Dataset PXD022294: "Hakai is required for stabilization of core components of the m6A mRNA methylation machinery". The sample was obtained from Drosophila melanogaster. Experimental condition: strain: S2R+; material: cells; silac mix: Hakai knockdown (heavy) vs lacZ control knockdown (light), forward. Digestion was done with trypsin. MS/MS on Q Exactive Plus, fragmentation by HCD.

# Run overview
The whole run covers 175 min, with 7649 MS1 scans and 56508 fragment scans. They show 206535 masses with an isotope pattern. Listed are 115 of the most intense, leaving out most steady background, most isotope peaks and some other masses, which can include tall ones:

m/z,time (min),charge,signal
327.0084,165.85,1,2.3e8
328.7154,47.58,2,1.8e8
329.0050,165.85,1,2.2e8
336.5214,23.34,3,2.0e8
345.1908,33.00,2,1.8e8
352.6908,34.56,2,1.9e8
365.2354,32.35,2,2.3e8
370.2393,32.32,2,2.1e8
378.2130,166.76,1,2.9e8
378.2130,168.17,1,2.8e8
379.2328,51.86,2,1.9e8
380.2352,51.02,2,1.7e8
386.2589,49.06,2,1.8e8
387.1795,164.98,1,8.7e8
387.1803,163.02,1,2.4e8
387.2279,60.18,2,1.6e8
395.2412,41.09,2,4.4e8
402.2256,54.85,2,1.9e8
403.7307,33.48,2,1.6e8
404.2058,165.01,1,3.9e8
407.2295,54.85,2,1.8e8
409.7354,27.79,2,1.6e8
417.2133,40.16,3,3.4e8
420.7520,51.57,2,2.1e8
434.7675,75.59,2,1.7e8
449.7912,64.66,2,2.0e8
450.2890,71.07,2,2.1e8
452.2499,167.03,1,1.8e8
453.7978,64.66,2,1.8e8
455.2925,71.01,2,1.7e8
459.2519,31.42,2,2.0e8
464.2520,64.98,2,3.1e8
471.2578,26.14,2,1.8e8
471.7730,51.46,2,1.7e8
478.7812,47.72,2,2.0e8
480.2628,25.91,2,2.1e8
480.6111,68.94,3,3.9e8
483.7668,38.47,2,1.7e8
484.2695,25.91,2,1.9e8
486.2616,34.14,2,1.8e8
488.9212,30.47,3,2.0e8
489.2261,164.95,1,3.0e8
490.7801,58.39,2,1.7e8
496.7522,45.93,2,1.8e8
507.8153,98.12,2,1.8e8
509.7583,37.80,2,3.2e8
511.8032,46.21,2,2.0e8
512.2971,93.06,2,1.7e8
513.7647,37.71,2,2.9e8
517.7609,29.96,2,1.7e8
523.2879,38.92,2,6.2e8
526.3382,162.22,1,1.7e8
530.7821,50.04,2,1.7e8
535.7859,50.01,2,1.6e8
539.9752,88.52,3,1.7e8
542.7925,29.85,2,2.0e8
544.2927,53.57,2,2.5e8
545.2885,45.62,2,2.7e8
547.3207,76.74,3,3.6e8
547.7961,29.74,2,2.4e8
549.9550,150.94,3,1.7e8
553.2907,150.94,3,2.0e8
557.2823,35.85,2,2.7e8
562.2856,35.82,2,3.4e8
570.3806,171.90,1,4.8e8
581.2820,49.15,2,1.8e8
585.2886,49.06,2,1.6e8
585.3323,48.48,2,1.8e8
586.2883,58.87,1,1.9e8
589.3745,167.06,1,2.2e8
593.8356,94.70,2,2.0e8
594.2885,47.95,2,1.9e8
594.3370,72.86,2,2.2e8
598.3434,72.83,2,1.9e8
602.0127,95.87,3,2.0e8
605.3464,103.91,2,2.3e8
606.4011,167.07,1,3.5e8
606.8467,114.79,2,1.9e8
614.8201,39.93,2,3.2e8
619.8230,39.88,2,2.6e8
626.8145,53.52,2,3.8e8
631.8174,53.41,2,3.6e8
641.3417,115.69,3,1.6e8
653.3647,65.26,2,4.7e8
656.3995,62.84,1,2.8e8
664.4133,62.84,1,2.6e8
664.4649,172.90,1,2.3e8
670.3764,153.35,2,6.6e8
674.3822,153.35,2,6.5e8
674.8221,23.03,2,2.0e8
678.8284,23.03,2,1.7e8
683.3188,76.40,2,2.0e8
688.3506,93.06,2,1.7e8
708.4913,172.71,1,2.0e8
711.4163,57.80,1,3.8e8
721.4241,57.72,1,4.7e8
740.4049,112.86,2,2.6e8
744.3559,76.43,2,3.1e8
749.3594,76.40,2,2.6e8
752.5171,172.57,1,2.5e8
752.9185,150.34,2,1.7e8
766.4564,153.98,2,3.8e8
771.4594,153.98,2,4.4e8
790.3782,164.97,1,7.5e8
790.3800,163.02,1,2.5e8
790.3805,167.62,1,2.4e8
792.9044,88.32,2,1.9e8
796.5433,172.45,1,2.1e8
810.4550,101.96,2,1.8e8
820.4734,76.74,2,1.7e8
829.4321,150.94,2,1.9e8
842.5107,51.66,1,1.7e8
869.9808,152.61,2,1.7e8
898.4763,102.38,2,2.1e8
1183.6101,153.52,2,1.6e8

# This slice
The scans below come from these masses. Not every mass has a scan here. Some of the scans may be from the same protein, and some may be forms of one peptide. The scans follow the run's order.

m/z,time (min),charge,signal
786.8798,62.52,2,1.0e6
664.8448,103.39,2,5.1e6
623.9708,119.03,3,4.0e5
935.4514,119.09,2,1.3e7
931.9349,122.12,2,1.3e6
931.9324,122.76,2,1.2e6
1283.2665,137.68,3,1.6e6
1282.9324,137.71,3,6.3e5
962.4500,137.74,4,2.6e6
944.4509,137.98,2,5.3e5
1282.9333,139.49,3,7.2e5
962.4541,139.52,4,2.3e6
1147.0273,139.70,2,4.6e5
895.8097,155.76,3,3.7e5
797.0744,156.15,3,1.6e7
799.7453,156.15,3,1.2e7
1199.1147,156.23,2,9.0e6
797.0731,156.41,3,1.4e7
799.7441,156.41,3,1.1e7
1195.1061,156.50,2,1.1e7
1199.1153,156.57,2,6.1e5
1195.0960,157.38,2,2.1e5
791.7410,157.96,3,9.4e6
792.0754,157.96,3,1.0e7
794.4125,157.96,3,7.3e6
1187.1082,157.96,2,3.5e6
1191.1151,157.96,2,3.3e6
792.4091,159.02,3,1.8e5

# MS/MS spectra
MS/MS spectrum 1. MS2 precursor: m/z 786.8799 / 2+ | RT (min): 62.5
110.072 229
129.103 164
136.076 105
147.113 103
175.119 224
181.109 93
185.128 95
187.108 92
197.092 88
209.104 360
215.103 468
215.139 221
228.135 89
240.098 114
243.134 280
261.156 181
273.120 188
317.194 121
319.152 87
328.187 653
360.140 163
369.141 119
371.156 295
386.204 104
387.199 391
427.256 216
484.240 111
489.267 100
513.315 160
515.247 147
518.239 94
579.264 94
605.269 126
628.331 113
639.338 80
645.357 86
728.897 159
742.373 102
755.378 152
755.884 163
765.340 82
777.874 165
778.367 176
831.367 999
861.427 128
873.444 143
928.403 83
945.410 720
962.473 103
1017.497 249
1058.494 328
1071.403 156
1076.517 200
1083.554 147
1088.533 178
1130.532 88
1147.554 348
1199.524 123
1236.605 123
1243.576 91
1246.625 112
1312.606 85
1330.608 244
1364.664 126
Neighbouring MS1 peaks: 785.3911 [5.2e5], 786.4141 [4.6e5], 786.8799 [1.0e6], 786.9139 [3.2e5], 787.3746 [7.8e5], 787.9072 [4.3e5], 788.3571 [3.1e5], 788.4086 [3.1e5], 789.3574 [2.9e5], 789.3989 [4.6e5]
Explained peaks: int. VDI 328.187; b2 209.104; Imm-H 110.072; y2 261.156; precursor-NH3²⁺ 778.367; precursor-H2O²⁺ 777.874; y1-H2O 129.103; y12 1364.664; b11 1199.524; y11 1236.605; y6-NH3 628.331; Imm-Y 136.076; y1 147.113; y4 489.267; b6 579.264; a2 181.109; b3-H2O 319.152; y6 645.357; b12 1312.606; b8 928.403; b7 765.340
Sequence: HAQGGQWYGVDINK
Estimated confidence: very strong, 98%
Probably co-isolated: LESGQINPESMPDR (2+), giving y1 175.119; b2 243.134; y3 387.199; b5 515.247; y4 518.239; y5 605.269; b7 742.373; y7 831.367; y8 945.410; y9 1058.494; y11 1243.576; y12 1330.608

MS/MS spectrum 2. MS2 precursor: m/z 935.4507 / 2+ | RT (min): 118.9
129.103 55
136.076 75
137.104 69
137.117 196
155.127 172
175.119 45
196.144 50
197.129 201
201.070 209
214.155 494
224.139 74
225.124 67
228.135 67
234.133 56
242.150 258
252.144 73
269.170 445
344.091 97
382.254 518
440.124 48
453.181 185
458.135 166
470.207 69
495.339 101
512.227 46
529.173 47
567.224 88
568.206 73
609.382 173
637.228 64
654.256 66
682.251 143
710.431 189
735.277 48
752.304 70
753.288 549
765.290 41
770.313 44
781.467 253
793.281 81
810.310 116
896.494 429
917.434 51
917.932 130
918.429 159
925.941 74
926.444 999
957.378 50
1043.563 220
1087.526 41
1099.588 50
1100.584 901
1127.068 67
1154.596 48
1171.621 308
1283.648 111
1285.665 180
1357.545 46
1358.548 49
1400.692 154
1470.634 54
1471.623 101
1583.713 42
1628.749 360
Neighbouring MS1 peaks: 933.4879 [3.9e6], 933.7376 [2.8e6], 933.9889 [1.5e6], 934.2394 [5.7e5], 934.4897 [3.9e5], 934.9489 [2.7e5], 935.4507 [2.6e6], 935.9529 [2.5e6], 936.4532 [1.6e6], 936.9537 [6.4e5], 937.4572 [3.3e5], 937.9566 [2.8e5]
Explained peaks: precursor-H2O²⁺ 926.444; y10 1100.584; b6-NH3 753.288; y3 382.254; a2 214.155; y2 269.170; y8 896.494; y14 1628.749; y11 1171.621; b2 242.150; y7 781.467; y9 1043.563; y1-H2O 137.117; y6 710.431; b3-NH3 453.181; y12 1285.665; y5 609.382; y1 155.127; int. C[Nethylmaleimide]DN 458.135; y13 1400.692; b5-NH3 682.251; b7-NH3 810.310; b13-NH3 1471.623; y4 495.339; int. C[Nethylmaleimide]D 344.091; b4-H2O 567.224; b2-H2O 224.139; y2-NH3 252.144; b4-NH3 568.206; b6-H2O 752.304; b3 470.207; b2-NH3 225.124; int. NI 228.135; b13-H2O 1470.634; b8-NH3 957.378; b12-H2O+i 1358.548; y11-NH3 1154.596; int. C[Nethylmaleimide]DNA 529.173; b12-H2O 1357.545; b6 770.313; b14-H2O 1583.713
Sequence: QLC[Nethylmaleimide]DNAGFDATNILNK[Label:13C(6)15N(2)]
Estimated confidence: very strong, 99%

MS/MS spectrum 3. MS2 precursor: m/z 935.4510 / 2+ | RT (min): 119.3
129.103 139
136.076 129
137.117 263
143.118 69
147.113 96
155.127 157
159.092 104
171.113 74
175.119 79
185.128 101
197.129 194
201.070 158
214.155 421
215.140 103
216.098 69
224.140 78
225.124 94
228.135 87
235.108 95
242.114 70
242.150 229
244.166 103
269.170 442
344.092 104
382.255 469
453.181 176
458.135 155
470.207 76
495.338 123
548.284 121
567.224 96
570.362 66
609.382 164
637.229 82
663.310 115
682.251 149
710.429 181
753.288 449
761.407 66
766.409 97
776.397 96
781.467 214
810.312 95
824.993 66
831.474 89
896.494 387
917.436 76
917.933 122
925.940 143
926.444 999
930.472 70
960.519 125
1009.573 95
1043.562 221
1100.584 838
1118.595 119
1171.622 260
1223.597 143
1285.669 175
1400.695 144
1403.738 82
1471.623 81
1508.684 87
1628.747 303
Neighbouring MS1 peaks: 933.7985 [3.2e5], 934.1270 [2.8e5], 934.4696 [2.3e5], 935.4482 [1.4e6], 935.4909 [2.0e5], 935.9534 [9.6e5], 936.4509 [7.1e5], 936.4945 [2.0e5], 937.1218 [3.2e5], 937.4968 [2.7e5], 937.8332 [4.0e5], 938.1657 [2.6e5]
The same precursor as scan 2 and at about the same time. Shared peaks include scan 2's y7, y8, y9, y10, y11, y12, y13 and y14.
Explained peaks: precursor-H2O²⁺ 926.444; y10 1100.584; y3 382.255; b6-NH3 753.288; y2 269.170; a2 214.155; y8 896.494; y14 1628.747; y1-H2O 137.117; y11 1171.622; b2 242.150; y9 1043.562; y7 781.467; y6 710.429; b3-NH3 453.181; y12 1285.669; y5 609.382; y1 155.127; int. C[Nethylmaleimide]DN 458.135; b5-NH3 682.251; y13 1400.695; y4 495.338; int. C[Nethylmaleimide]D 344.092; b4-H2O 567.224; b7-NH3 810.312; b2-NH3 225.124; int. NI 228.135; b13-NH3 1471.623; b2-H2O 224.140; b3 470.207; int. TN 216.098
Sequence: QLC[Nethylmaleimide]DNAGFDATNILNK[Label:13C(6)15N(2)]
Estimated confidence: very strong, 99%

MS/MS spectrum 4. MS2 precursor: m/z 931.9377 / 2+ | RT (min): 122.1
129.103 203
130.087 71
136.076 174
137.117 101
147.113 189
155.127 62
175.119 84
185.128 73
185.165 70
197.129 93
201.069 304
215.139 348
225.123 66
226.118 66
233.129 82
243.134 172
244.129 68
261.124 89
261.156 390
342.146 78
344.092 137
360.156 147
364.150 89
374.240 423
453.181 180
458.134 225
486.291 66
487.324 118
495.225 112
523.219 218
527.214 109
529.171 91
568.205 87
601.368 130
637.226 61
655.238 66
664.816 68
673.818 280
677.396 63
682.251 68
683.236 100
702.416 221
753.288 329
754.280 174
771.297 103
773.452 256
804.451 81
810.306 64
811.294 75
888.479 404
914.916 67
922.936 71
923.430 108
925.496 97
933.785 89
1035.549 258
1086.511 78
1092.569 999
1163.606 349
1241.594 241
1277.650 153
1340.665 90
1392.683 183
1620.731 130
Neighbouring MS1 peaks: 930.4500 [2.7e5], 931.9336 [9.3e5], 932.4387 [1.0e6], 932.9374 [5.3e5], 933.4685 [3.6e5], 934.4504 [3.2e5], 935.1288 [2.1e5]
Explained peaks: y10 1092.569; y3 374.240; y8 888.479; y2 261.156; y11 1163.606; a2 215.139; b6-H2O 753.288; y9 1035.549; y7 773.452; int. C[Nethylmaleimide]DN 458.134; y6 702.416; y1-H2O 129.103; y1 147.113; y13 1392.683; b3-H2O 453.181; b2 243.134; y12 1277.650; int. C[Nethylmaleimide]D 344.092; y5 601.368; y14 1620.731; y4 487.324; precursor-H2O²⁺+i 923.430; b6 771.297; b5-NH3 683.236; int. C[Nethylmaleimide]DNA 529.171; b4-H2O 568.205; int. LC[Nethylmaleimide] 342.146; b7-NH3 811.294; precursor-H2O²⁺ 922.936; y1-NH3 130.087; b5-H2O 682.251; y2-NH3 244.129; b2-H2O 225.123; b7-H2O 810.306
Sequence: Q[Deamidated]LC[Nethylmaleimide]DNAGFDATNILNK
Estimated confidence: strong, 95%

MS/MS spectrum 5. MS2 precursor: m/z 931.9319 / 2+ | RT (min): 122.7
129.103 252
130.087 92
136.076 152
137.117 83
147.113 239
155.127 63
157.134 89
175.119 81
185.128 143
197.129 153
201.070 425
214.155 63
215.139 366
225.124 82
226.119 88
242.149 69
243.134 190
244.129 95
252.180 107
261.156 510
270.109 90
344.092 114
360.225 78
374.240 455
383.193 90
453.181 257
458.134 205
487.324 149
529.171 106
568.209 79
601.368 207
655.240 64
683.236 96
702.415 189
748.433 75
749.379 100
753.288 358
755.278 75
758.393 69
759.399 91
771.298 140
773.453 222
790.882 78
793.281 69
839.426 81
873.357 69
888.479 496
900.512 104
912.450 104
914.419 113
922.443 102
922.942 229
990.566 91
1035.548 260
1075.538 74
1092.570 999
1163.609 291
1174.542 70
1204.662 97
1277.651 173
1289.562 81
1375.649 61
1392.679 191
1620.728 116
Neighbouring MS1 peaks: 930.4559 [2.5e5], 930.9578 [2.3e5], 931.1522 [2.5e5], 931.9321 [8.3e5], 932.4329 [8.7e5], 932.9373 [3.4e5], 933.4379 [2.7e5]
Same precursor as scan 4. The peaks in common include scan 4's y7, y8, y9, y10, y11, y12, y13 and y14.
Explained peaks: y10 1092.570; y2 261.156; y8 888.479; y3 374.240; a2 215.139; b6-H2O 753.288; y11 1163.609; y9 1035.548; b3-H2O 453.181; y1-H2O 129.103; y1 147.113; y7 773.453; y5 601.368; int. C[Nethylmaleimide]DN 458.134; y13 1392.679; b2 243.134; y6 702.415; y12 1277.651; y4 487.324; b6 771.298; y14 1620.728; int. C[Nethylmaleimide]D 344.092; int. C[Nethylmaleimide]DNA 529.171; b5-NH3 683.236; y2-NH3 244.129; y1-NH3 130.087; b2-H2O 225.124; b4-H2O 568.209; y10-NH3 1075.538; y13-NH3 1375.649
Sequence: Q[Deamidated]LC[Nethylmaleimide]DNAGFDATNILNK
Estimated confidence: very strong, 99%

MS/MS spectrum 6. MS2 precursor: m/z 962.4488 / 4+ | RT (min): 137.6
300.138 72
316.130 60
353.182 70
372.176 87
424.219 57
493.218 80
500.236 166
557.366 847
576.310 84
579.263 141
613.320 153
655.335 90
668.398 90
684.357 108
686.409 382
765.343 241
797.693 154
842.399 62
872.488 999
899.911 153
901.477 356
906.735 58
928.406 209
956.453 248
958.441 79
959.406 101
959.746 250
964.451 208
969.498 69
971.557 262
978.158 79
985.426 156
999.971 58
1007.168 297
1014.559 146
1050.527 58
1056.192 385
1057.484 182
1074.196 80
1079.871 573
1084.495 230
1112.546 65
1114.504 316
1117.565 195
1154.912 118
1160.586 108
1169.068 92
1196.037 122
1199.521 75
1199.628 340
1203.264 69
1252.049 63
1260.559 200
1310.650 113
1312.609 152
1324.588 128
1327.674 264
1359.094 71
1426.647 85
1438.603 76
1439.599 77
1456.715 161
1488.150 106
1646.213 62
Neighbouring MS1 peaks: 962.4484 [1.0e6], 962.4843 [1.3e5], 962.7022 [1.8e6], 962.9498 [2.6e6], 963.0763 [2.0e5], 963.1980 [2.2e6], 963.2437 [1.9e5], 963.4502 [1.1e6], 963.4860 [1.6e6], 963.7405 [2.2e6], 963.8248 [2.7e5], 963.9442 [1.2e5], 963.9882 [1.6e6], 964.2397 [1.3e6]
Relative to scan 1, this peptide measures about 2274.02 Da heavier. Recurring here: that scan's b6, b7, b8, b11 and b12.
Explained peaks: y7 872.488; y5 557.366; y6 686.409; b20²⁺ 1114.504; y10 1327.674; y8 971.557; b24³⁺+i 959.746; b17²⁺ 956.453; b7 765.343; b10 1084.495; b8 928.406; b22²⁺ 1260.559; b19²⁺ 1057.484; y11 1456.715; b9 985.426; b21³⁺ 797.693; b16²⁺ 899.911; b12 1312.609; b6 579.263; b23²⁺ 1324.588; b21²⁺ 1196.037; y10-NH3 1310.650; b25²⁺ 1488.150; b24³⁺ 959.406; y10-H2O²⁺ 655.335; y6-H2O 668.398; b13 1426.647; b9²⁺ 493.218; b24²⁺ 1438.603; b11 1199.521; b22-NH3²⁺ 1252.049; b15²⁺ 842.399; int. WE 316.130; b18²⁺ 999.971
Sequence: HAQGGQWYGVDINKEDISDNYEQC[Nethylmaleimide]VWEPSIIK
Estimated confidence: very strong, 99%

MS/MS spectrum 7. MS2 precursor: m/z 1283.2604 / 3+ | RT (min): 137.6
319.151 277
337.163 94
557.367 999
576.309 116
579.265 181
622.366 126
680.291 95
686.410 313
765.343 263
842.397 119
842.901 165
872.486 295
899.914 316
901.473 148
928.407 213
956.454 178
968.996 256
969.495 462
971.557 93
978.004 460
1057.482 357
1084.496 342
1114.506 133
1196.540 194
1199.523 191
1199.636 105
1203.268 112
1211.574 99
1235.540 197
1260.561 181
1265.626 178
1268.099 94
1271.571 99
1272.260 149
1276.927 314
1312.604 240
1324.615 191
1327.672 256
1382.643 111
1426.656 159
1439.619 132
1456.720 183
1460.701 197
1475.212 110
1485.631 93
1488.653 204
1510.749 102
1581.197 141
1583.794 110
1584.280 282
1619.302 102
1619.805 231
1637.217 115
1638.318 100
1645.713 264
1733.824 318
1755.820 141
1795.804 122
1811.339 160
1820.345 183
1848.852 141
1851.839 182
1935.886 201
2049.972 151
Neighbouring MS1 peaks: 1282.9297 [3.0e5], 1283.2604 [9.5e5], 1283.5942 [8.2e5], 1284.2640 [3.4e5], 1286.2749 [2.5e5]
Explained peaks: y5 557.367; b19²⁺ 1057.482; b10 1084.496; y13 1733.824; b16²⁺ 899.914; precursor-H2O³⁺ 1276.927; y6 686.410; y7 872.486; b3-H2O 319.151; b27²⁺ 1645.713; b7 765.343; y10 1327.672; b12 1312.604; b8 928.407; y15 1935.886; b11 1199.523; y11 1456.720; b6 579.265; b22²⁺ 1260.561; b17²⁺ 956.454; b15²⁺+i 842.901; y30-NH3²⁺ 1811.339; b13 1426.656; y14 1848.852; y29²⁺ 1755.820; b26²⁺ 1581.197; b20²⁺ 1114.506; b15²⁺ 842.397; b27-NH3²⁺ 1637.217; y20²⁺ 1268.099; b3 337.163; y8 971.557
Sequence: HAQGGQWYGVDINKEDISDNYEQC[Nethylmaleimide]VWEPSIIK selected as M+1
Estimated confidence: very strong, 99%

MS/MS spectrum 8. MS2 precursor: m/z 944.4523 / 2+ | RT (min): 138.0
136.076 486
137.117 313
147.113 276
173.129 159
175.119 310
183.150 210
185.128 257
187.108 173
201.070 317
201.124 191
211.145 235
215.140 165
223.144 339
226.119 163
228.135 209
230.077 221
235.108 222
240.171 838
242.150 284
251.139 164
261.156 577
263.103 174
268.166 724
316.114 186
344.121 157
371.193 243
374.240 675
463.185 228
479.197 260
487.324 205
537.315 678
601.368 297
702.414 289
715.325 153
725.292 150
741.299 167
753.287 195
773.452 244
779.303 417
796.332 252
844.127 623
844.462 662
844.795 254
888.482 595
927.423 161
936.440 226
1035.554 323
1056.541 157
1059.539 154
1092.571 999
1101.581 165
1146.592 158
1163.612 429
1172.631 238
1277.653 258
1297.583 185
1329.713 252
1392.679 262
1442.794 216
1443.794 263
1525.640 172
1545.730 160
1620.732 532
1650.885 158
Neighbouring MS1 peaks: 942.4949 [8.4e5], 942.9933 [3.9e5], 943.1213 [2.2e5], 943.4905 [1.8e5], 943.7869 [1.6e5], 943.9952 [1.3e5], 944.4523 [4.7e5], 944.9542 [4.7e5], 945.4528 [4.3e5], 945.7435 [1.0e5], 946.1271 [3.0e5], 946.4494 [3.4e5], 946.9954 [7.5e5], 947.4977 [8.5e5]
Explained peaks: y10 1092.571; a2 240.171; b2 268.166; y3 374.240; y8 888.482; y2 261.156; y14 1620.732; y11 1163.612; b6-NH3 779.303; y9 1035.554; y5 601.368; y6 702.414; y1 147.113; y13 1392.679; b3-NH3 479.197; y12 1277.653; b6 796.332; y7 773.452; int. FD-CO 235.108; int. DN 230.077; int. NI 228.135; y4 487.324; int. FD 263.103; b2-NH3 251.139; b5 725.292
Sequence: [Delta:H(2)C(2)]-QLC[Nethylmaleimide]DNAGFDATNILNK
Estimated confidence: weak, 45%

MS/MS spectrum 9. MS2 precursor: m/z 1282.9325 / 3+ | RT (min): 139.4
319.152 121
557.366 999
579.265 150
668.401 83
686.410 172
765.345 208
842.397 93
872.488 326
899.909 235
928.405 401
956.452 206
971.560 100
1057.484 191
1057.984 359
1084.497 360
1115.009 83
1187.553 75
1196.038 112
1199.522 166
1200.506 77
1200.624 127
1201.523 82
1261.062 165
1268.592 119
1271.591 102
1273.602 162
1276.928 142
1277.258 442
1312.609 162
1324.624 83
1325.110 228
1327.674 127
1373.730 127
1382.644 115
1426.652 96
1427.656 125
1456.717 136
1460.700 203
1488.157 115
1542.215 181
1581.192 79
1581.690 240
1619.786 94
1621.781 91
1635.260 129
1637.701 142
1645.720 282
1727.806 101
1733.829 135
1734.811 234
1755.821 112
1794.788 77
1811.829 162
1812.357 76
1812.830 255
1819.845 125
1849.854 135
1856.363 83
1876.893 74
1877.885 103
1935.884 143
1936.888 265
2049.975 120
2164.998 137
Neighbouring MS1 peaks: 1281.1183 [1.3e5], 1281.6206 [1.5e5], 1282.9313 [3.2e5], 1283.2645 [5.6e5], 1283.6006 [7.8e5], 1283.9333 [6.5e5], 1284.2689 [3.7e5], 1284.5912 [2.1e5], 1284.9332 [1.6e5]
The same neutral mass as scan 6, in a different charge state, but 2 min later. Shared peaks include scan 6's b21²⁺, b25²⁺, y5, y6, y7, y8, y10 and y11.
Explained peaks: y5 557.366; precursor-NH3³⁺ 1277.258; b8 928.405; b10 1084.497; b19²⁺+i 1057.984; y7 872.488; b27²⁺ 1645.720; y15+i 1936.888; b26²⁺+i 1581.690; b16²⁺ 899.909; b7 765.345; b17²⁺ 956.452; b19²⁺ 1057.484; y6 686.410; b11 1199.522; b12 1312.609; b6 579.265; y15 1935.884; precursor-H2O³⁺ 1276.928; y11 1456.717; y13 1733.829; y10 1327.674; y30²⁺ 1819.845; b13+i 1427.656; b3-H2O 319.152; b25²⁺ 1488.157; b21²⁺ 1196.038; y29²⁺ 1755.821; y8 971.560; b13 1426.652; y12 1619.786; b15²⁺ 842.397; y21²⁺ 1324.624; y6-H2O 668.401; b26²⁺ 1581.192
Sequence: HAQGGQWYGVDINKEDISDNYEQC[Nethylmaleimide]VWEPSIIK
Estimated confidence: very strong, 99%

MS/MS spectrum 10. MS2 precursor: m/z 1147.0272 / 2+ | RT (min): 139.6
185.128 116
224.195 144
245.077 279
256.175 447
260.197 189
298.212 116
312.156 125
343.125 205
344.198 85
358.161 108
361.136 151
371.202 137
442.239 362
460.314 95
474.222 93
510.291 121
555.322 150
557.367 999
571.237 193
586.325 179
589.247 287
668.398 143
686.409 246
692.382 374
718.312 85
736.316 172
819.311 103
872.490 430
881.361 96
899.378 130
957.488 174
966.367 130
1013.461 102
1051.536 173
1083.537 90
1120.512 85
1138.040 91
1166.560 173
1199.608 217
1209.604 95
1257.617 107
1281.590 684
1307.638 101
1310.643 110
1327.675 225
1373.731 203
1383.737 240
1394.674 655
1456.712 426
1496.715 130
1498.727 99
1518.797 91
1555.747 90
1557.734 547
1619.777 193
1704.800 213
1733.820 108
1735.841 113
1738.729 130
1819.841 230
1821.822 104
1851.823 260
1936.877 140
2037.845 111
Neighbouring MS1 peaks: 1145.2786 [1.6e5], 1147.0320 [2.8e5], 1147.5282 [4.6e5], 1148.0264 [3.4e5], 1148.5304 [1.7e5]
Compared with scan 6, the neutral mass is about 1553.73 Da lighter. Recurring here: scan 6's y5, y6, y7, y10 and y11.
Explained peaks: y5 557.367; y7 872.490; y11 1456.712; b2 245.077; y6 686.409; y10 1327.675; y9 1199.608; y12 1619.777; y2 260.197; y6-H2O 668.398; b8 966.367; y10-NH3 1310.643; b3 358.161; y13 1733.820; b7-H2O 819.311; y4 460.314
Sequence: EDISDNYEQC[Nethylmaleimide]VWEPSIIK
Estimated confidence: very strong, 99%

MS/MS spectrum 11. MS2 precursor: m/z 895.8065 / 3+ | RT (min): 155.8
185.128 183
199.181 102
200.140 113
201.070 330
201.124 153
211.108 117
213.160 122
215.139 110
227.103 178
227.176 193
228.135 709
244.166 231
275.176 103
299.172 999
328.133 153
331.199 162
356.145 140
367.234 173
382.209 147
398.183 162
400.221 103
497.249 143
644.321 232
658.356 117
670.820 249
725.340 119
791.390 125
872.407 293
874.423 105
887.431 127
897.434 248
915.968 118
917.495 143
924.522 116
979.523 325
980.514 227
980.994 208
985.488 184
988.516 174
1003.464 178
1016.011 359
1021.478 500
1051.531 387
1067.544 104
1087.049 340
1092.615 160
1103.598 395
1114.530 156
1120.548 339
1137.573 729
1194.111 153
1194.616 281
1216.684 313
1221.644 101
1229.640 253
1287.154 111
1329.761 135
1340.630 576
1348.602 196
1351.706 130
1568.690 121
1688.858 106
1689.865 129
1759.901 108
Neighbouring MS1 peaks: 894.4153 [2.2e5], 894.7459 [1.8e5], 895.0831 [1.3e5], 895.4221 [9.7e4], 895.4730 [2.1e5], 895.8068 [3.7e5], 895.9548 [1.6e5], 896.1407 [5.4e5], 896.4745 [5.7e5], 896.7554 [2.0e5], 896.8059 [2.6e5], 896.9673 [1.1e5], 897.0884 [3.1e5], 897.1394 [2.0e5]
Explained peaks: b3 299.172; y21²⁺ 1137.573; b2 228.135; y10 1103.598; y19²⁺ 1051.531; y18²⁺ 1016.011; y20²⁺ 1087.049; b11-H2O 979.523; y11 1216.684; y22²⁺+i 1194.616; y23²⁺ 1229.640; y2 244.166; b11-NH3 980.514; int. IL 227.176; int. AL 185.128; y3 331.199; int. LS 201.124; y22²⁺ 1194.111; y8 917.495; y12 1329.761; y14+i 1689.865; y16²⁺ 915.968; b2-NH3 211.108; a2 200.140; int. LT 215.139; y15 1759.901; y14 1688.858; int. NALT 400.221; int. IL-CO 199.181
Sequence: INALTAAAEAAC[Nethylmaleimide]MILSVDETIKSPK
Estimated confidence: very strong, 99%

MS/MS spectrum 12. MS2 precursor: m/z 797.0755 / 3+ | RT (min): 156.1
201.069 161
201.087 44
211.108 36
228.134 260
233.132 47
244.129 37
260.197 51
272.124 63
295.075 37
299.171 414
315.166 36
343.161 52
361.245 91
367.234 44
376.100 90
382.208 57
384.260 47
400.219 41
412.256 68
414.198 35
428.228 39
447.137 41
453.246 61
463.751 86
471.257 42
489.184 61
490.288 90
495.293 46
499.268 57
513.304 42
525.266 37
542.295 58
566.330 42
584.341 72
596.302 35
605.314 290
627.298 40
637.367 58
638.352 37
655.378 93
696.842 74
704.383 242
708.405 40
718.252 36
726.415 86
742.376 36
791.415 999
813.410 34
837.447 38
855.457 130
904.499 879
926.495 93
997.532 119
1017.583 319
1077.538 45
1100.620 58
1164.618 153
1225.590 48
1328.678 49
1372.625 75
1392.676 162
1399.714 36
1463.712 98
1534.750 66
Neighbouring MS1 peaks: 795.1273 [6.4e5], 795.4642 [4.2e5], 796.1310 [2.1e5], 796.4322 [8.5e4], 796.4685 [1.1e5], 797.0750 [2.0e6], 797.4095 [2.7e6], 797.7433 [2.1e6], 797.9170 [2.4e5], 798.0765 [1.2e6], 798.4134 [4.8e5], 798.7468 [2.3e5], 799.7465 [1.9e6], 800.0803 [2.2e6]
Relative to scan 11, the neutral mass is about 296.19 Da lighter. Shared peaks include that scan's b2 and b3. Moved by the same mass: that scan's y14 to 1392.676 (y11 here), y15 to 1463.712 (y12 here).
Explained peaks: y7 791.415; y8 904.499; b3 299.171; y9 1017.583; y5 605.314; b2 228.134; y6 704.383; y11 1392.676; y10 1164.618; b9 855.457; b11 997.532; y12 1463.712; b7 655.378; b10 926.495; y3 361.245; y4 490.288; int. C[Nethylmaleimide]M[Oxidation] 376.100; b8 726.415; b13 1372.625; y11²⁺ 696.842; b6 584.341; b4 412.256; y13 1534.750; int. AAE 272.124; int. C[Nethylmaleimide]M[Oxidation]I 489.184; y10-CH4SO 1100.620; b7-H2O 637.367; int. AAAE 343.161; y2 260.197; y11-CH4SO 1328.678; b12 1225.590; a4 384.260; b5-H2O 495.293; int. AE 201.087; b5 513.304; b6-H2O 566.330; int. NALT 400.219; int. AC[Nethylmaleimide]M[Oxidation] 447.137; b8-H2O 708.405; b9-H2O 837.447; b7-NH3 638.352; int. TAA 244.129; b2-NH3 211.108; int. TAAA 315.166; y12-CH4SO 1399.714
Sequence: INALTAAAEAAC[Nethylmaleimide]M[Oxidation]ILSVDETIK
Estimated confidence: very strong, 99%

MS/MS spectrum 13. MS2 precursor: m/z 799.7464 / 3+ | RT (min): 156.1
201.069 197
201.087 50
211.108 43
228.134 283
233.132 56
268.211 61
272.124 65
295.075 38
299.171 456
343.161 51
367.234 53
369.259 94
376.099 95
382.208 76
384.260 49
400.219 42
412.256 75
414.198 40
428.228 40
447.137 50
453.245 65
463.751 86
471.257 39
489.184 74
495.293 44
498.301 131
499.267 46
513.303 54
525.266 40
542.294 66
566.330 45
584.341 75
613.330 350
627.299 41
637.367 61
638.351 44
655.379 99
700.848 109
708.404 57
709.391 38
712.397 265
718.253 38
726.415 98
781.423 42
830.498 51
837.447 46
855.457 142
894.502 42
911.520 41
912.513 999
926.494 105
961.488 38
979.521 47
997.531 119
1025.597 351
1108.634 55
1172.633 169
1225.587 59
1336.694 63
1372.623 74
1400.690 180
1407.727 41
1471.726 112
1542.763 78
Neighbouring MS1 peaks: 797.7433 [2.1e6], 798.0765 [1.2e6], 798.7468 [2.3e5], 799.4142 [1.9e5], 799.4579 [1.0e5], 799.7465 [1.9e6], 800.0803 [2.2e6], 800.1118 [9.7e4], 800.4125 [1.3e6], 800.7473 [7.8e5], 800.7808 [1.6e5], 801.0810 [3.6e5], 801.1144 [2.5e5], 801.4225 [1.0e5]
Compared with scan 12, the neutral mass is about 8.01 Da heavier. The peaks in common include that scan's b6, b7, b8, b9, b10, b11, b12 and b13. Moved by the same mass: scan 12's y2 to 268.211, y3 to 369.259, y4 to 498.301, y5 to 613.330, y6 to 712.397.
Explained peaks: y8 912.513; b3 299.171; y9 1025.597; y5 613.330; b2 228.134; y6 712.397; y11 1400.690; y10 1172.633; b9 855.457; y4 498.301; b11 997.531; y12 1471.726; y11²⁺ 700.848; b10 926.494; b7 655.379; b8 726.415; int. C[Nethylmaleimide]M[Oxidation] 376.099; y3 369.259; y13 1542.763; b4 412.256; b6 584.341; int. C[Nethylmaleimide]M[Oxidation]I 489.184; b13 1372.623; int. AAE 272.124; y11-CH4SO 1336.694; y2 268.211; b7-H2O 637.367; b12 1225.587; b8-H2O 708.404; y10-CH4SO 1108.634; b5 513.303; int. AAAE 343.161; int. AC[Nethylmaleimide]M[Oxidation] 447.137; int. AE 201.087; a4 384.260; b11-H2O 979.521; b9-H2O 837.447; b6-H2O 566.330; b7-NH3 638.351; b5-H2O 495.293; b2-NH3 211.108; y7²⁺ 400.219; y8-H2O 894.502; y7-H2O 781.423; y12-CH4SO 1407.727; b8-NH3 709.391
Sequence: INALTAAAEAAC[Nethylmaleimide]M[Oxidation]ILSVDETIK[Label:13C(6)15N(2)]
Estimated confidence: very strong, 99%

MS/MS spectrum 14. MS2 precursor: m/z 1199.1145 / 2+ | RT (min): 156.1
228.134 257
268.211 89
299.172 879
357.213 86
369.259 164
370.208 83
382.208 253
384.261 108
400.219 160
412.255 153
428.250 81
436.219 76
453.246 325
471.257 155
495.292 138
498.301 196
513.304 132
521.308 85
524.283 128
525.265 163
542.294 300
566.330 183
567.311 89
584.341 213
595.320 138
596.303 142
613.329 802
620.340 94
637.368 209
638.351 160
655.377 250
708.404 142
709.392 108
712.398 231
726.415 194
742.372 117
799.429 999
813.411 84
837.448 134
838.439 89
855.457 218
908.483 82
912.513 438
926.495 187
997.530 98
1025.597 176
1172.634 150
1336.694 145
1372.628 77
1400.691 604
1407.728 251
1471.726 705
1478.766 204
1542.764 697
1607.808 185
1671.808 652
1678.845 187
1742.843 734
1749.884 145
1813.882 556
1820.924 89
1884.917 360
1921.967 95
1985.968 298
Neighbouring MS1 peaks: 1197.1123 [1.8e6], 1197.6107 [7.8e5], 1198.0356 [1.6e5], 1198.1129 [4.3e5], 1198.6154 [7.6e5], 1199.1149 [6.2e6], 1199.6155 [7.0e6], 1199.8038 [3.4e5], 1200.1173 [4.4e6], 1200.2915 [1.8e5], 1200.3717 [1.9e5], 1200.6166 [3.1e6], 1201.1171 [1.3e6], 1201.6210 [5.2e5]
Same neutral mass as scan 13, in a different charge state and at about the same time. Shared peaks include that scan's y5, y6, y8, y9, y10, y11, y12 and y13.
Explained peaks: y7 799.429; b3 299.172; y5 613.329; y15 1742.843; y12 1471.726; y13 1542.764; y14 1671.808; y11 1400.691; y16 1813.882; y8 912.513; y17 1884.917; y18 1985.968; b2 228.134; y12-CH4SO 1407.728; b7 655.377; y6 712.398; b9 855.457; b6 584.341; b7-H2O 637.368; y13-CH4SO 1478.766; y4 498.301; b8 726.415; b10 926.495; y15-CH4SO 1678.845; y14-CH4SO 1607.808; b6-H2O 566.330; y9 1025.597; y3 369.259; b7-NH3 638.351; int. NALT 400.219; b4 412.255; y10 1172.634; y11-CH4SO 1336.694; y16-CH4SO 1749.884; b8-H2O 708.404; y5-NH3 596.303; b5-H2O 495.292; y5-H2O 595.320; b9-H2O 837.448; b5 513.304; b8-NH3 709.392; a4 384.261; b11 997.530; y18-CH4SO 1921.967; y2 268.211; b6-NH3 567.311; y17-CH4SO 1820.924; b9-NH3 838.439; int. ALTA 357.213; b10-H2O 908.483; b13 1372.628
Sequence: INALTAAAEAAC[Nethylmaleimide]M[Oxidation]ILSVDETIK[Label:13C(6)15N(2)]
Estimated confidence: very strong, 99%

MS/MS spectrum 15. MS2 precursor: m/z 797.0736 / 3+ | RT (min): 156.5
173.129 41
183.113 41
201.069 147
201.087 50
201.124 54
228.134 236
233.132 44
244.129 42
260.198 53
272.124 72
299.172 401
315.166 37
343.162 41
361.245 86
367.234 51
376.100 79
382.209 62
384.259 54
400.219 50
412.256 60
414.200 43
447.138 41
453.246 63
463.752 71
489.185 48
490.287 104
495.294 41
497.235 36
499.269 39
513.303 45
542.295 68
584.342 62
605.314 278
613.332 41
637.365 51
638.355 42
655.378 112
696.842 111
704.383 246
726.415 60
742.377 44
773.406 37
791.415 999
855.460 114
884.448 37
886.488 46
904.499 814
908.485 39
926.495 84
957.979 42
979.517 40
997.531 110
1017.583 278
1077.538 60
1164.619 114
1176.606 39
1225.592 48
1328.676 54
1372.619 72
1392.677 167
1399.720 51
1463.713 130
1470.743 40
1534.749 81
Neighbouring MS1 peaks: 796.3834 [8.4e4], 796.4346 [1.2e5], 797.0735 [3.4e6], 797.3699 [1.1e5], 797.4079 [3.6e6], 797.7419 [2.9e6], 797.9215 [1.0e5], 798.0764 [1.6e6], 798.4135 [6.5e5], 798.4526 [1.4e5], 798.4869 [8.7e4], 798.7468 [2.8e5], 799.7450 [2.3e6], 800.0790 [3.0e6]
The same precursor as scan 12 and at about the same time. The peaks in common include scan 12's y7, y8, y9, y10, y11, y11²⁺, y12 and y13.
Explained peaks: y7 791.415; y8 904.499; b3 299.172; y9 1017.583; y5 605.314; y6 704.383; b2 228.134; y11 1392.677; y12 1463.713; b9 855.460; y10 1164.619; b7 655.378; y11²⁺ 696.842; b11 997.531; y4 490.287; y3 361.245; b10 926.495; y13 1534.749; int. C[Nethylmaleimide]M[Oxidation] 376.100; int. AAE 272.124; b13 1372.619; b6 584.342; b8 726.415; b4 412.256; y11-CH4SO 1328.676; int. LS 201.124; a4 384.259; y2 260.198; y12-CH4SO 1399.720; b7-H2O 637.365; int. AE 201.087; int. NALT 400.219; b12 1225.592; int. C[Nethylmaleimide]M[Oxidation]I 489.185; y8-H2O 886.488; b5 513.303; int. TAA 244.129; b7-NH3 638.355; b5-H2O 495.294; int. LS-H2O 183.113; int. AAAE 343.162; int. AC[Nethylmaleimide]M[Oxidation] 447.138; int. LS-CO 173.129; b11-H2O 979.517; y13-CH4SO 1470.743; b10-H2O 908.485; y7-H2O 773.406; int. TAAA 315.166
Sequence: INALTAAAEAAC[Nethylmaleimide]M[Oxidation]ILSVDETIK
Estimated confidence: very strong, 99%

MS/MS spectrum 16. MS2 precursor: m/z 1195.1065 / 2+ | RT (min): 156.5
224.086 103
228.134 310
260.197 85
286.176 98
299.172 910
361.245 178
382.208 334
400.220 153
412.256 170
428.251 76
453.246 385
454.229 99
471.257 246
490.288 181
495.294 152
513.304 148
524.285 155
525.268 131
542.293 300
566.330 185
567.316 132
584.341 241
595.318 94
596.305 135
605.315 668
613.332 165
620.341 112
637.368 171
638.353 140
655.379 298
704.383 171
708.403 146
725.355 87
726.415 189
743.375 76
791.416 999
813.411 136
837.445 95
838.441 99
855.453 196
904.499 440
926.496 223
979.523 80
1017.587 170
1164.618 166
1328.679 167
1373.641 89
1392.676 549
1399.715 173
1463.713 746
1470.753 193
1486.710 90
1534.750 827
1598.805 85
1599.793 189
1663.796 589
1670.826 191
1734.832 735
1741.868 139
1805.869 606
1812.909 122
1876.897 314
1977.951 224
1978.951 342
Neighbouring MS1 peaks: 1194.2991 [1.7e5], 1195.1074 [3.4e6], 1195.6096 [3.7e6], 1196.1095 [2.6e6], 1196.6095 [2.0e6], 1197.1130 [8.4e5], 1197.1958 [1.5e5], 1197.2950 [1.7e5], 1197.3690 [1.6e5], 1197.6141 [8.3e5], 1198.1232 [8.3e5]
Same neutral mass as scan 15, in a different charge state and at about the same time. Shared peaks include scan 15's y6, y7, y8, y9, y10, y11, y12 and y13.
Explained peaks: y7 791.416; b3 299.172; y13 1534.750; y12 1463.713; y15 1734.832; y5 605.315; y16 1805.869; y14 1663.796; y11 1392.676; y8 904.499; y18+i 1978.951; y17 1876.897; b2 228.134; b7 655.379; b6 584.341; y18 1977.951; b10 926.496; b9 855.453; y13-CH4SO 1470.753; y15-CH4SO 1670.826; y14-CH4SO 1599.793; b8 726.415; b6-H2O 566.330; y4 490.288; y3 361.245; y12-CH4SO 1399.715; b7-H2O 637.368; y6 704.383; y9 1017.587; b4 412.256; y11-CH4SO 1328.679; y10 1164.618; int. NALT 400.220; b5-H2O 495.294; b5 513.304; b8-H2O 708.403; b7-NH3 638.353; y16-CH4SO 1741.868; b6-NH3 567.316; y17-CH4SO 1812.909; b9-H2O+i 838.441; int. ALT 286.176; b9-H2O 837.445; b15 1598.805; y2 260.197; b11-H2O 979.523
Sequence: INALTAAAEAAC[Nethylmaleimide]M[Oxidation]ILSVDETIK
Estimated confidence: very strong, 99%

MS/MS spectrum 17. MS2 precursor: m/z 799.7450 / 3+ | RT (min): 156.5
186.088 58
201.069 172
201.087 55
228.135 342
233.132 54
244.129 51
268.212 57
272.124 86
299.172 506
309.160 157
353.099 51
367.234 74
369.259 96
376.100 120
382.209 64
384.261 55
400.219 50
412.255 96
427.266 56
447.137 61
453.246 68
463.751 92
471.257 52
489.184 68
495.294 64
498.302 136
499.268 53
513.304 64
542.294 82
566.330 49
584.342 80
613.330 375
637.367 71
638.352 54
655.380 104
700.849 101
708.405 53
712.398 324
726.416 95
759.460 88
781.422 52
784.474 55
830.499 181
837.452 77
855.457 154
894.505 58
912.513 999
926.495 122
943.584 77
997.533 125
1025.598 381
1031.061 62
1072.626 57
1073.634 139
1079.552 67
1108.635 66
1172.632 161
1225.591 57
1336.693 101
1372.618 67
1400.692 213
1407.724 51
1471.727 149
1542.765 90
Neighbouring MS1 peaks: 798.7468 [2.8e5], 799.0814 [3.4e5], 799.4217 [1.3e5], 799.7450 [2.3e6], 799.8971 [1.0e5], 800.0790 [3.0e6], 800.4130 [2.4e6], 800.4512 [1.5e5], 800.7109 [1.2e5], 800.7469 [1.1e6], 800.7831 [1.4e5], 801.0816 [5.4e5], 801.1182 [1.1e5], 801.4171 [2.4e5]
The same neutral mass as scan 14, at another charge and at about the same time. Shared peaks include scan 14's y5, y6, y8, y9, y10, y11, y12 and y13.
Explained peaks: y8 912.513; b3 299.172; y9 1025.598; y5 613.330; b2 228.135; y6 712.398; y11 1400.692; y10 1172.632; b9 855.457; y12 1471.727; y4 498.302; b11 997.533; b10 926.495; int. C[Nethylmaleimide]M[Oxidation] 376.100; b7 655.380; y11-CH4SO 1336.693; y11²⁺ 700.849; y3 369.259; b4 412.255; b8 726.416; y13 1542.765; int. AAE 272.124; b6 584.342; b9-H2O 837.452; b7-H2O 637.367; int. C[Nethylmaleimide]M[Oxidation]I 489.184; b13 1372.618; y10-CH4SO 1108.635; b5-H2O 495.294; b5 513.304; int. AC[Nethylmaleimide]M[Oxidation] 447.137; int. NA 186.088; y8-H2O 894.505; b12 1225.591; y2 268.212; a4 384.261; int. AE 201.087; b7-NH3 638.352; b8-H2O 708.405; y7-H2O 781.422; int. TAA 244.129; y12-CH4SO 1407.724; y7²⁺ 400.219; b6-H2O 566.330
Sequence: INALTAAAEAAC[Nethylmaleimide]M[Oxidation]ILSVDETIK[Label:13C(6)15N(2)]
Estimated confidence: very strong, 99%

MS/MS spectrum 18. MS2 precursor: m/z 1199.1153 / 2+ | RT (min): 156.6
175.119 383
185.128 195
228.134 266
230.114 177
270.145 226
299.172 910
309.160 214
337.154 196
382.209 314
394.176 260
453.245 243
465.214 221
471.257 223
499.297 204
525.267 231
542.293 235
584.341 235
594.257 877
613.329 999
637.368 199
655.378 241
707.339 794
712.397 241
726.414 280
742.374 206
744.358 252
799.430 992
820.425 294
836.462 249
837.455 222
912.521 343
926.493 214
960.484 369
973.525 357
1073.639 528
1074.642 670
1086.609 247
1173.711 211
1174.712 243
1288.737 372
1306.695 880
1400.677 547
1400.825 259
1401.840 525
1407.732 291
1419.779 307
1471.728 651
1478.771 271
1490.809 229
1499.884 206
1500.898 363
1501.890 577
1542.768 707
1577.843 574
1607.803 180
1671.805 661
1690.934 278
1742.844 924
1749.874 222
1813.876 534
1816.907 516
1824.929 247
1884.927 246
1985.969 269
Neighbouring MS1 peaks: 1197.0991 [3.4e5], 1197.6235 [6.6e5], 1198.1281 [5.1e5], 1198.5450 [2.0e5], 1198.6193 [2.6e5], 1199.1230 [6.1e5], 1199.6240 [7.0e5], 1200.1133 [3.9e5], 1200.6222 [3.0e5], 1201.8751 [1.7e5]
Same neutral mass as scan 13, at another charge and at about the same time. Shared peaks include scan 13's b7, b8, b10, y5, y6, y8, y12 and y13.
Explained peaks: y5 613.329; y7 799.430; y15 1742.844; b3 299.172; y13 1542.768; y14 1671.805; y12 1471.728; y16 1813.876; y8 912.521; y12-CH4SO 1407.732; b8 726.414; y13-CH4SO 1478.771; y18 1985.969; b2 228.134; y17 1884.927; b7 655.378; y6 712.397; b6 584.341; y16-CH4SO 1749.874; b10 926.493; b7-H2O 637.368; y14-CH4SO 1607.803
Sequence: INALTAAAEAAC[Nethylmaleimide]M[Oxidation]ILSVDETIK[Label:13C(6)15N(2)]
Estimated confidence: very strong, 99%

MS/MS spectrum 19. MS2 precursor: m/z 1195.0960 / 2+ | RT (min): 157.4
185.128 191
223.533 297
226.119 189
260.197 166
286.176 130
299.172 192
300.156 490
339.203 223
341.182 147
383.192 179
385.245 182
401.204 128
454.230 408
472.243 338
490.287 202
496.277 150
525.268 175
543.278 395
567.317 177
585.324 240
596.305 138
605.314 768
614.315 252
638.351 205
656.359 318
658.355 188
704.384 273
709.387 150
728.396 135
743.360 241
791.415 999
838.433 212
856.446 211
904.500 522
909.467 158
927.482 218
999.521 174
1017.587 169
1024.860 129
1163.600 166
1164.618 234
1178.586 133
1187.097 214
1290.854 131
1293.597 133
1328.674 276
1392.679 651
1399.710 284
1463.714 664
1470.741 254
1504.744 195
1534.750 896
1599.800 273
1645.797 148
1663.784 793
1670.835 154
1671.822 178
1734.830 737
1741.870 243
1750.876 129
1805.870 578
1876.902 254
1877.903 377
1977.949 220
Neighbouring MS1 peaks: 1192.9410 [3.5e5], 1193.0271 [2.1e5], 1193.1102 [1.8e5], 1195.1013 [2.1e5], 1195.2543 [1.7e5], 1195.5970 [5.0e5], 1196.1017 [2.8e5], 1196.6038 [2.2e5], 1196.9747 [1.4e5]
Same precursor as scan 16. Recurring here: scan 16's y11, y12, y13, y14, y15, y16, y17 and y18.
Explained peaks: y7 791.415; y13 1534.750; y14 1663.784; y5 605.314; y15 1734.830; y12 1463.714; y11 1392.679; y16 1805.870; y8 904.500; y17+i 1877.903; y12-CH4SO 1399.710; y11-CH4SO 1328.674; y6 704.384; y14-CH4SO 1599.800; y17 1876.902; y16-CH4SO 1741.870; y10 1164.618; y18 1977.949; b9-NH3 838.433; b7-NH3 638.351; y4 490.287; b3 299.172; int. AL 185.128; b6-NH3 567.317; y9 1017.587; y2 260.197; b10-NH3 909.467; y15-CH4SO 1670.835; b5-NH3 496.277; b8-NH3 709.387; y14-H2O 1645.797; int. ALT 286.176
Sequence: INALTAAAEAAC[Nethylmaleimide]M[Oxidation]ILSVDETIK
Estimated confidence: strong, 90%

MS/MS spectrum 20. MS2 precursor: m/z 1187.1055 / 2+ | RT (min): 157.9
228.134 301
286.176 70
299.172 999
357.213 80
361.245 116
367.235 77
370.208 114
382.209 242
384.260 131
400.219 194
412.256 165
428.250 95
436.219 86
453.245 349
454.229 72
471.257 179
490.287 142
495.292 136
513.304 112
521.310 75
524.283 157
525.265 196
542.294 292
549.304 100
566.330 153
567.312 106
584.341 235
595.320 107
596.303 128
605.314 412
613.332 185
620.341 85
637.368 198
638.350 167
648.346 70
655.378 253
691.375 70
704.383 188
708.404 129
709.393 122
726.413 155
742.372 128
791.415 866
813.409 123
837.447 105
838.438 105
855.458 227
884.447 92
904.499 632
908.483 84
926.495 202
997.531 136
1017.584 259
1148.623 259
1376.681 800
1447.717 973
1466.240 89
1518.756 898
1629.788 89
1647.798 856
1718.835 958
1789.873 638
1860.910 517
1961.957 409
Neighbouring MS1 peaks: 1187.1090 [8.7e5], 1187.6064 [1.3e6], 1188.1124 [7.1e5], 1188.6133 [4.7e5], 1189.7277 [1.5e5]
Compared with scan 19, the neutral mass is about 15.98 Da lighter. Recurring here: scan 19's b3, y4, y5, y6, y7, y8 and y9. Moved by the same mass: scan 19's y10 to 1148.623, y11 to 1376.681, y12 to 1447.717, y13 to 1518.756, y14 to 1647.798.
Explained peaks: b3 299.172; y12 1447.717; y15 1718.835; y13 1518.756; y7 791.415; y14 1647.798; y11 1376.681; y16 1789.873; y8 904.499; y17 1860.910; y5 605.314; y18 1961.957; b2 228.134; y10 1148.623; y9 1017.584; b7 655.378; b6 584.341; b9 855.458; b10 926.495; b7-H2O 637.368; int. NALT 400.219; y6 704.383; b7-NH3 638.350; b4 412.256; b8 726.413; b6-H2O 566.330; y4 490.287; b5-H2O 495.292; b11 997.531; a4 384.260; b8-H2O 708.404; b8-NH3 709.393; y3 361.245; b5 513.304; b6-NH3 567.312; b9-H2O 837.447; b9-NH3 838.438; y14-H2O 1629.788; b10-H2O 908.483; int. ALTA 357.213; int. ALT 286.176
Sequence: INALTAAAEAAC[Nethylmaleimide]MILSVDETIK
Estimated confidence: very strong, 99%

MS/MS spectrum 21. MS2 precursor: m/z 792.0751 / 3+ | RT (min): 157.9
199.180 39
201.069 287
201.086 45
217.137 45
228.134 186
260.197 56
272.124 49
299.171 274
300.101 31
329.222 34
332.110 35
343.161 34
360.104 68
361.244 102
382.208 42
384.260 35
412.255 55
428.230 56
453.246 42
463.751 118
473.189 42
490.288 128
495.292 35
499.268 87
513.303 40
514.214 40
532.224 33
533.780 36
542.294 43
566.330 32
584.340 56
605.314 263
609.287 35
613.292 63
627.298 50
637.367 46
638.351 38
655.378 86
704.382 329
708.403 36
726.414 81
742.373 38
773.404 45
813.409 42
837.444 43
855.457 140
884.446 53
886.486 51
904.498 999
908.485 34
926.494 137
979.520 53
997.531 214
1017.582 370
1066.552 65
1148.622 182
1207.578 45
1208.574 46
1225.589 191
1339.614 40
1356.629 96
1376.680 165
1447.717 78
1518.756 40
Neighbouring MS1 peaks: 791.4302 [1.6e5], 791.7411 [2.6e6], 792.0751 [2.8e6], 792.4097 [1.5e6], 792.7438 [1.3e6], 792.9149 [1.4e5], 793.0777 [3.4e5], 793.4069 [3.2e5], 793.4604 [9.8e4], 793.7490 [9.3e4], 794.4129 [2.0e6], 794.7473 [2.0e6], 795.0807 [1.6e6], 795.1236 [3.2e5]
Explained peaks: y8 904.498; y9 1017.582; y6 704.382; b3 299.171; y5 605.314; b11 997.531; b12 1225.589; b2 228.134; y10 1148.622; y11 1376.680; b9 855.457; b10 926.494; y4 490.288; y3 361.244; b13 1356.629; b7 655.378; b8 726.414; y12 1447.717; int. C[Nethylmaleimide]M 360.104; b6 584.340; y2 260.197; b4 412.255; b11-H2O 979.520; y8-H2O 886.486; int. AAE 272.124; b7-H2O 637.367; b12-H2O+i 1208.574; int. AE 201.086; b12-H2O 1207.578; y7-H2O 773.404; b9-H2O 837.444; int. C[Nethylmaleimide]MI 473.189; b5 513.303; b13-NH3 1339.614; y13 1518.756; b7-NH3 638.351; b8-H2O 708.403; a4 384.260; b5-H2O 495.292; int. C[Nethylmaleimide]M-CO 332.110; b10-H2O 908.485; int. AAAE 343.161; b6-H2O 566.330; int. AC[Nethylmaleimide] 300.101
Sequence: INALTAAAEAAC[Nethylmaleimide]MILSVDETIK selected as M+1
Estimated confidence: very strong, 99%

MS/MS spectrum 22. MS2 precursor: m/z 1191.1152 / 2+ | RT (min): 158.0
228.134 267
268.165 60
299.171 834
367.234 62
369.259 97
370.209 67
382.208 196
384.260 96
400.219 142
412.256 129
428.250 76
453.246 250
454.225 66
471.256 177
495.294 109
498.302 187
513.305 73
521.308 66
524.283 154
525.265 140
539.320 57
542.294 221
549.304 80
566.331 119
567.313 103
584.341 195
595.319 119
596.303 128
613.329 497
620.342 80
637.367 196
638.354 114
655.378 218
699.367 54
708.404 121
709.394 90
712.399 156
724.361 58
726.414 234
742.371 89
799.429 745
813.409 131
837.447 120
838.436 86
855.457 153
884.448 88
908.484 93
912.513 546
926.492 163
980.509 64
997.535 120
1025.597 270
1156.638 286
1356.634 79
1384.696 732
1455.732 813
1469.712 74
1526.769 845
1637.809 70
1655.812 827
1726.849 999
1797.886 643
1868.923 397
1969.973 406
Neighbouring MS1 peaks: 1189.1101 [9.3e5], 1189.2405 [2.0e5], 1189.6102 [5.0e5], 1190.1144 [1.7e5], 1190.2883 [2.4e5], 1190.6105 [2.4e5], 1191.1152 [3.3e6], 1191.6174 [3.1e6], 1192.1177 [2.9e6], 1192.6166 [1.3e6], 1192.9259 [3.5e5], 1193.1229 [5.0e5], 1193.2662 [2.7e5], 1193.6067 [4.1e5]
Against scan 20, this peptide measures about 8.02 Da heavier. Shared peaks include that scan's b4, b5, b6, b7, b8, b9, b10 and b11. Moved by the same mass: that scan's y3 to 369.259, y4 to 498.302, y5 to 613.329, y6 to 712.399, y7 to 799.429.
Explained peaks: y15 1726.849; y13 1526.769; b3 299.171; y14 1655.812; y12 1455.732; y7 799.429; y11 1384.696; y16 1797.886; y8 912.513; y5 613.329; y18 1969.973; y17 1868.923; y10 1156.638; y9 1025.597; b2 228.134; b8 726.414; b7 655.378; b7-H2O 637.367; b6 584.341; y4 498.302; b10 926.492; y6 712.399; b9 855.457; int. NALT 400.219; b4 412.256; y5-NH3 596.303; b8-H2O 708.404; b11 997.535; b9-H2O 837.447; y5-H2O 595.319; b6-H2O 566.331; b7-NH3 638.354; b5-H2O 495.294; b6-NH3 567.313; y3 369.259; a4 384.260; b10-H2O 908.484; b8-NH3 709.394; b9-NH3 838.436; b13 1356.634; b14 1469.712; b5 513.305; y14-H2O 1637.809; b11-NH3 980.509
Sequence: INALTAAAEAAC[Nethylmaleimide]MILSVDETIK[Label:13C(6)15N(2)]
Estimated confidence: very strong, 99%

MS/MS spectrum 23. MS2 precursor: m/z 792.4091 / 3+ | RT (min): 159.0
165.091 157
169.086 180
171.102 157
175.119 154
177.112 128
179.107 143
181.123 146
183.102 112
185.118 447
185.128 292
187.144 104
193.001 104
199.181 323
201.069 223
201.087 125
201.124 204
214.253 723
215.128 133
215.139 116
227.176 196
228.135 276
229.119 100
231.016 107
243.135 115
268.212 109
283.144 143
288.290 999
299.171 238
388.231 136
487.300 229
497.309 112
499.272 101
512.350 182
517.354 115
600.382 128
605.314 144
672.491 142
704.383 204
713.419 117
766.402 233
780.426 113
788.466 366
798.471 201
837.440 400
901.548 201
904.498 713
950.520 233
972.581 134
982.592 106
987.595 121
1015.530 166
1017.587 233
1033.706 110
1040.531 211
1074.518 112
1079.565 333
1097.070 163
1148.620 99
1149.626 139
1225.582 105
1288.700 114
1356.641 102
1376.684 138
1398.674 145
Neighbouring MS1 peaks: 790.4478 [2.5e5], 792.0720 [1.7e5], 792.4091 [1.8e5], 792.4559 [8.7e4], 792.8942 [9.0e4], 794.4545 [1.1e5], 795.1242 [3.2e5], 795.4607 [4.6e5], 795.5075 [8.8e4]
Explained peaks: y8 904.498; b9-H2O 837.440; b2 228.135; b3 299.171; y9 1017.587; y6 704.383; y3²⁺ 181.123; y5 605.314; y10+i 1149.626; y11 1376.684; b12 1225.582; b13 1356.641; y10 1148.620
Sequence: INALTAAAEAAC[Nethylmaleimide]MILSVDETIK selected as M+2
Estimated confidence: strong, 90%

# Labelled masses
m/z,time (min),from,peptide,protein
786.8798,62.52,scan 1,HAQGGQWYGVDINK,CCT7
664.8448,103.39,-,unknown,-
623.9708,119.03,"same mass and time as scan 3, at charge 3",QLC[Nethylmaleimide]DNAGFDATNILNK[Label:13C(6)15N(2)],CCT7
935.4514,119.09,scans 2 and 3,QLC[Nethylmaleimide]DNAGFDATNILNK[Label:13C(6)15N(2)],CCT7
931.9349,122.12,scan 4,Q[Deamidated]LC[Nethylmaleimide]DNAGFDATNILNK,CCT7
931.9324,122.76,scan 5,Q[Deamidated]LC[Nethylmaleimide]DNAGFDATNILNK,CCT7
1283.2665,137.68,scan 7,HAQGGQWYGVDINKEDISDNYEQC[Nethylmaleimide]VWEPSIIK selected as M+1,CCT7
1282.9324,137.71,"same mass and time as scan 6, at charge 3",HAQGGQWYGVDINKEDISDNYEQC[Nethylmaleimide]VWEPSIIK,CCT7
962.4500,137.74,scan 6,HAQGGQWYGVDINKEDISDNYEQC[Nethylmaleimide]VWEPSIIK,CCT7
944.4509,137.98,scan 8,[Delta:H(2)C(2)]-QLC[Nethylmaleimide]DNAGFDATNILNK (only a guess),"CCT7, if the peptide is right"
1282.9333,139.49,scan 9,HAQGGQWYGVDINKEDISDNYEQC[Nethylmaleimide]VWEPSIIK,CCT7
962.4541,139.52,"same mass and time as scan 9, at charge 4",HAQGGQWYGVDINKEDISDNYEQC[Nethylmaleimide]VWEPSIIK,CCT7
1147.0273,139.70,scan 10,EDISDNYEQC[Nethylmaleimide]VWEPSIIK,CCT7
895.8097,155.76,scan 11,INALTAAAEAAC[Nethylmaleimide]MILSVDETIKSPK,CCT7
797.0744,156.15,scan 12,INALTAAAEAAC[Nethylmaleimide]M[Oxidation]ILSVDETIK,CCT7
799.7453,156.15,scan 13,INALTAAAEAAC[Nethylmaleimide]M[Oxidation]ILSVDETIK[Label:13C(6)15N(2)],CCT7
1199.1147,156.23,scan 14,INALTAAAEAAC[Nethylmaleimide]M[Oxidation]ILSVDETIK[Label:13C(6)15N(2)],CCT7
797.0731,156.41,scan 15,INALTAAAEAAC[Nethylmaleimide]M[Oxidation]ILSVDETIK,CCT7
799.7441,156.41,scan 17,INALTAAAEAAC[Nethylmaleimide]M[Oxidation]ILSVDETIK[Label:13C(6)15N(2)],CCT7
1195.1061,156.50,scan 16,INALTAAAEAAC[Nethylmaleimide]M[Oxidation]ILSVDETIK,CCT7
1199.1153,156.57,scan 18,INALTAAAEAAC[Nethylmaleimide]M[Oxidation]ILSVDETIK[Label:13C(6)15N(2)],CCT7
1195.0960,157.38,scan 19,INALTAAAEAAC[Nethylmaleimide]M[Oxidation]ILSVDETIK,CCT7
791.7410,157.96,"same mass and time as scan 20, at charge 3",INALTAAAEAAC[Nethylmaleimide]MILSVDETIK,CCT7
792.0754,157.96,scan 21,INALTAAAEAAC[Nethylmaleimide]MILSVDETIK selected as M+1,CCT7
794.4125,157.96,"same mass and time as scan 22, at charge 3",INALTAAAEAAC[Nethylmaleimide]MILSVDETIK[Label:13C(6)15N(2)],CCT7
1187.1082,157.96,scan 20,INALTAAAEAAC[Nethylmaleimide]MILSVDETIK,CCT7
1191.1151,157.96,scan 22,INALTAAAEAAC[Nethylmaleimide]MILSVDETIK[Label:13C(6)15N(2)],CCT7
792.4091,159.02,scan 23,INALTAAAEAAC[Nethylmaleimide]MILSVDETIK selected as M+2,CCT7

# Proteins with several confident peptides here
- Scans 1, 2, 3, 4, 5, 6, 7, 9, 10, 11, 12, 13, 14, 15, 16, 17, 18, 19, 20, 21, 22 and 23: 6 peptides of T-complex protein 1 subunit eta (CCT7, Q9VHL2). These scans cover residues 447-462 and 467-523 of its 544 residues. Scan 8 may belong here too.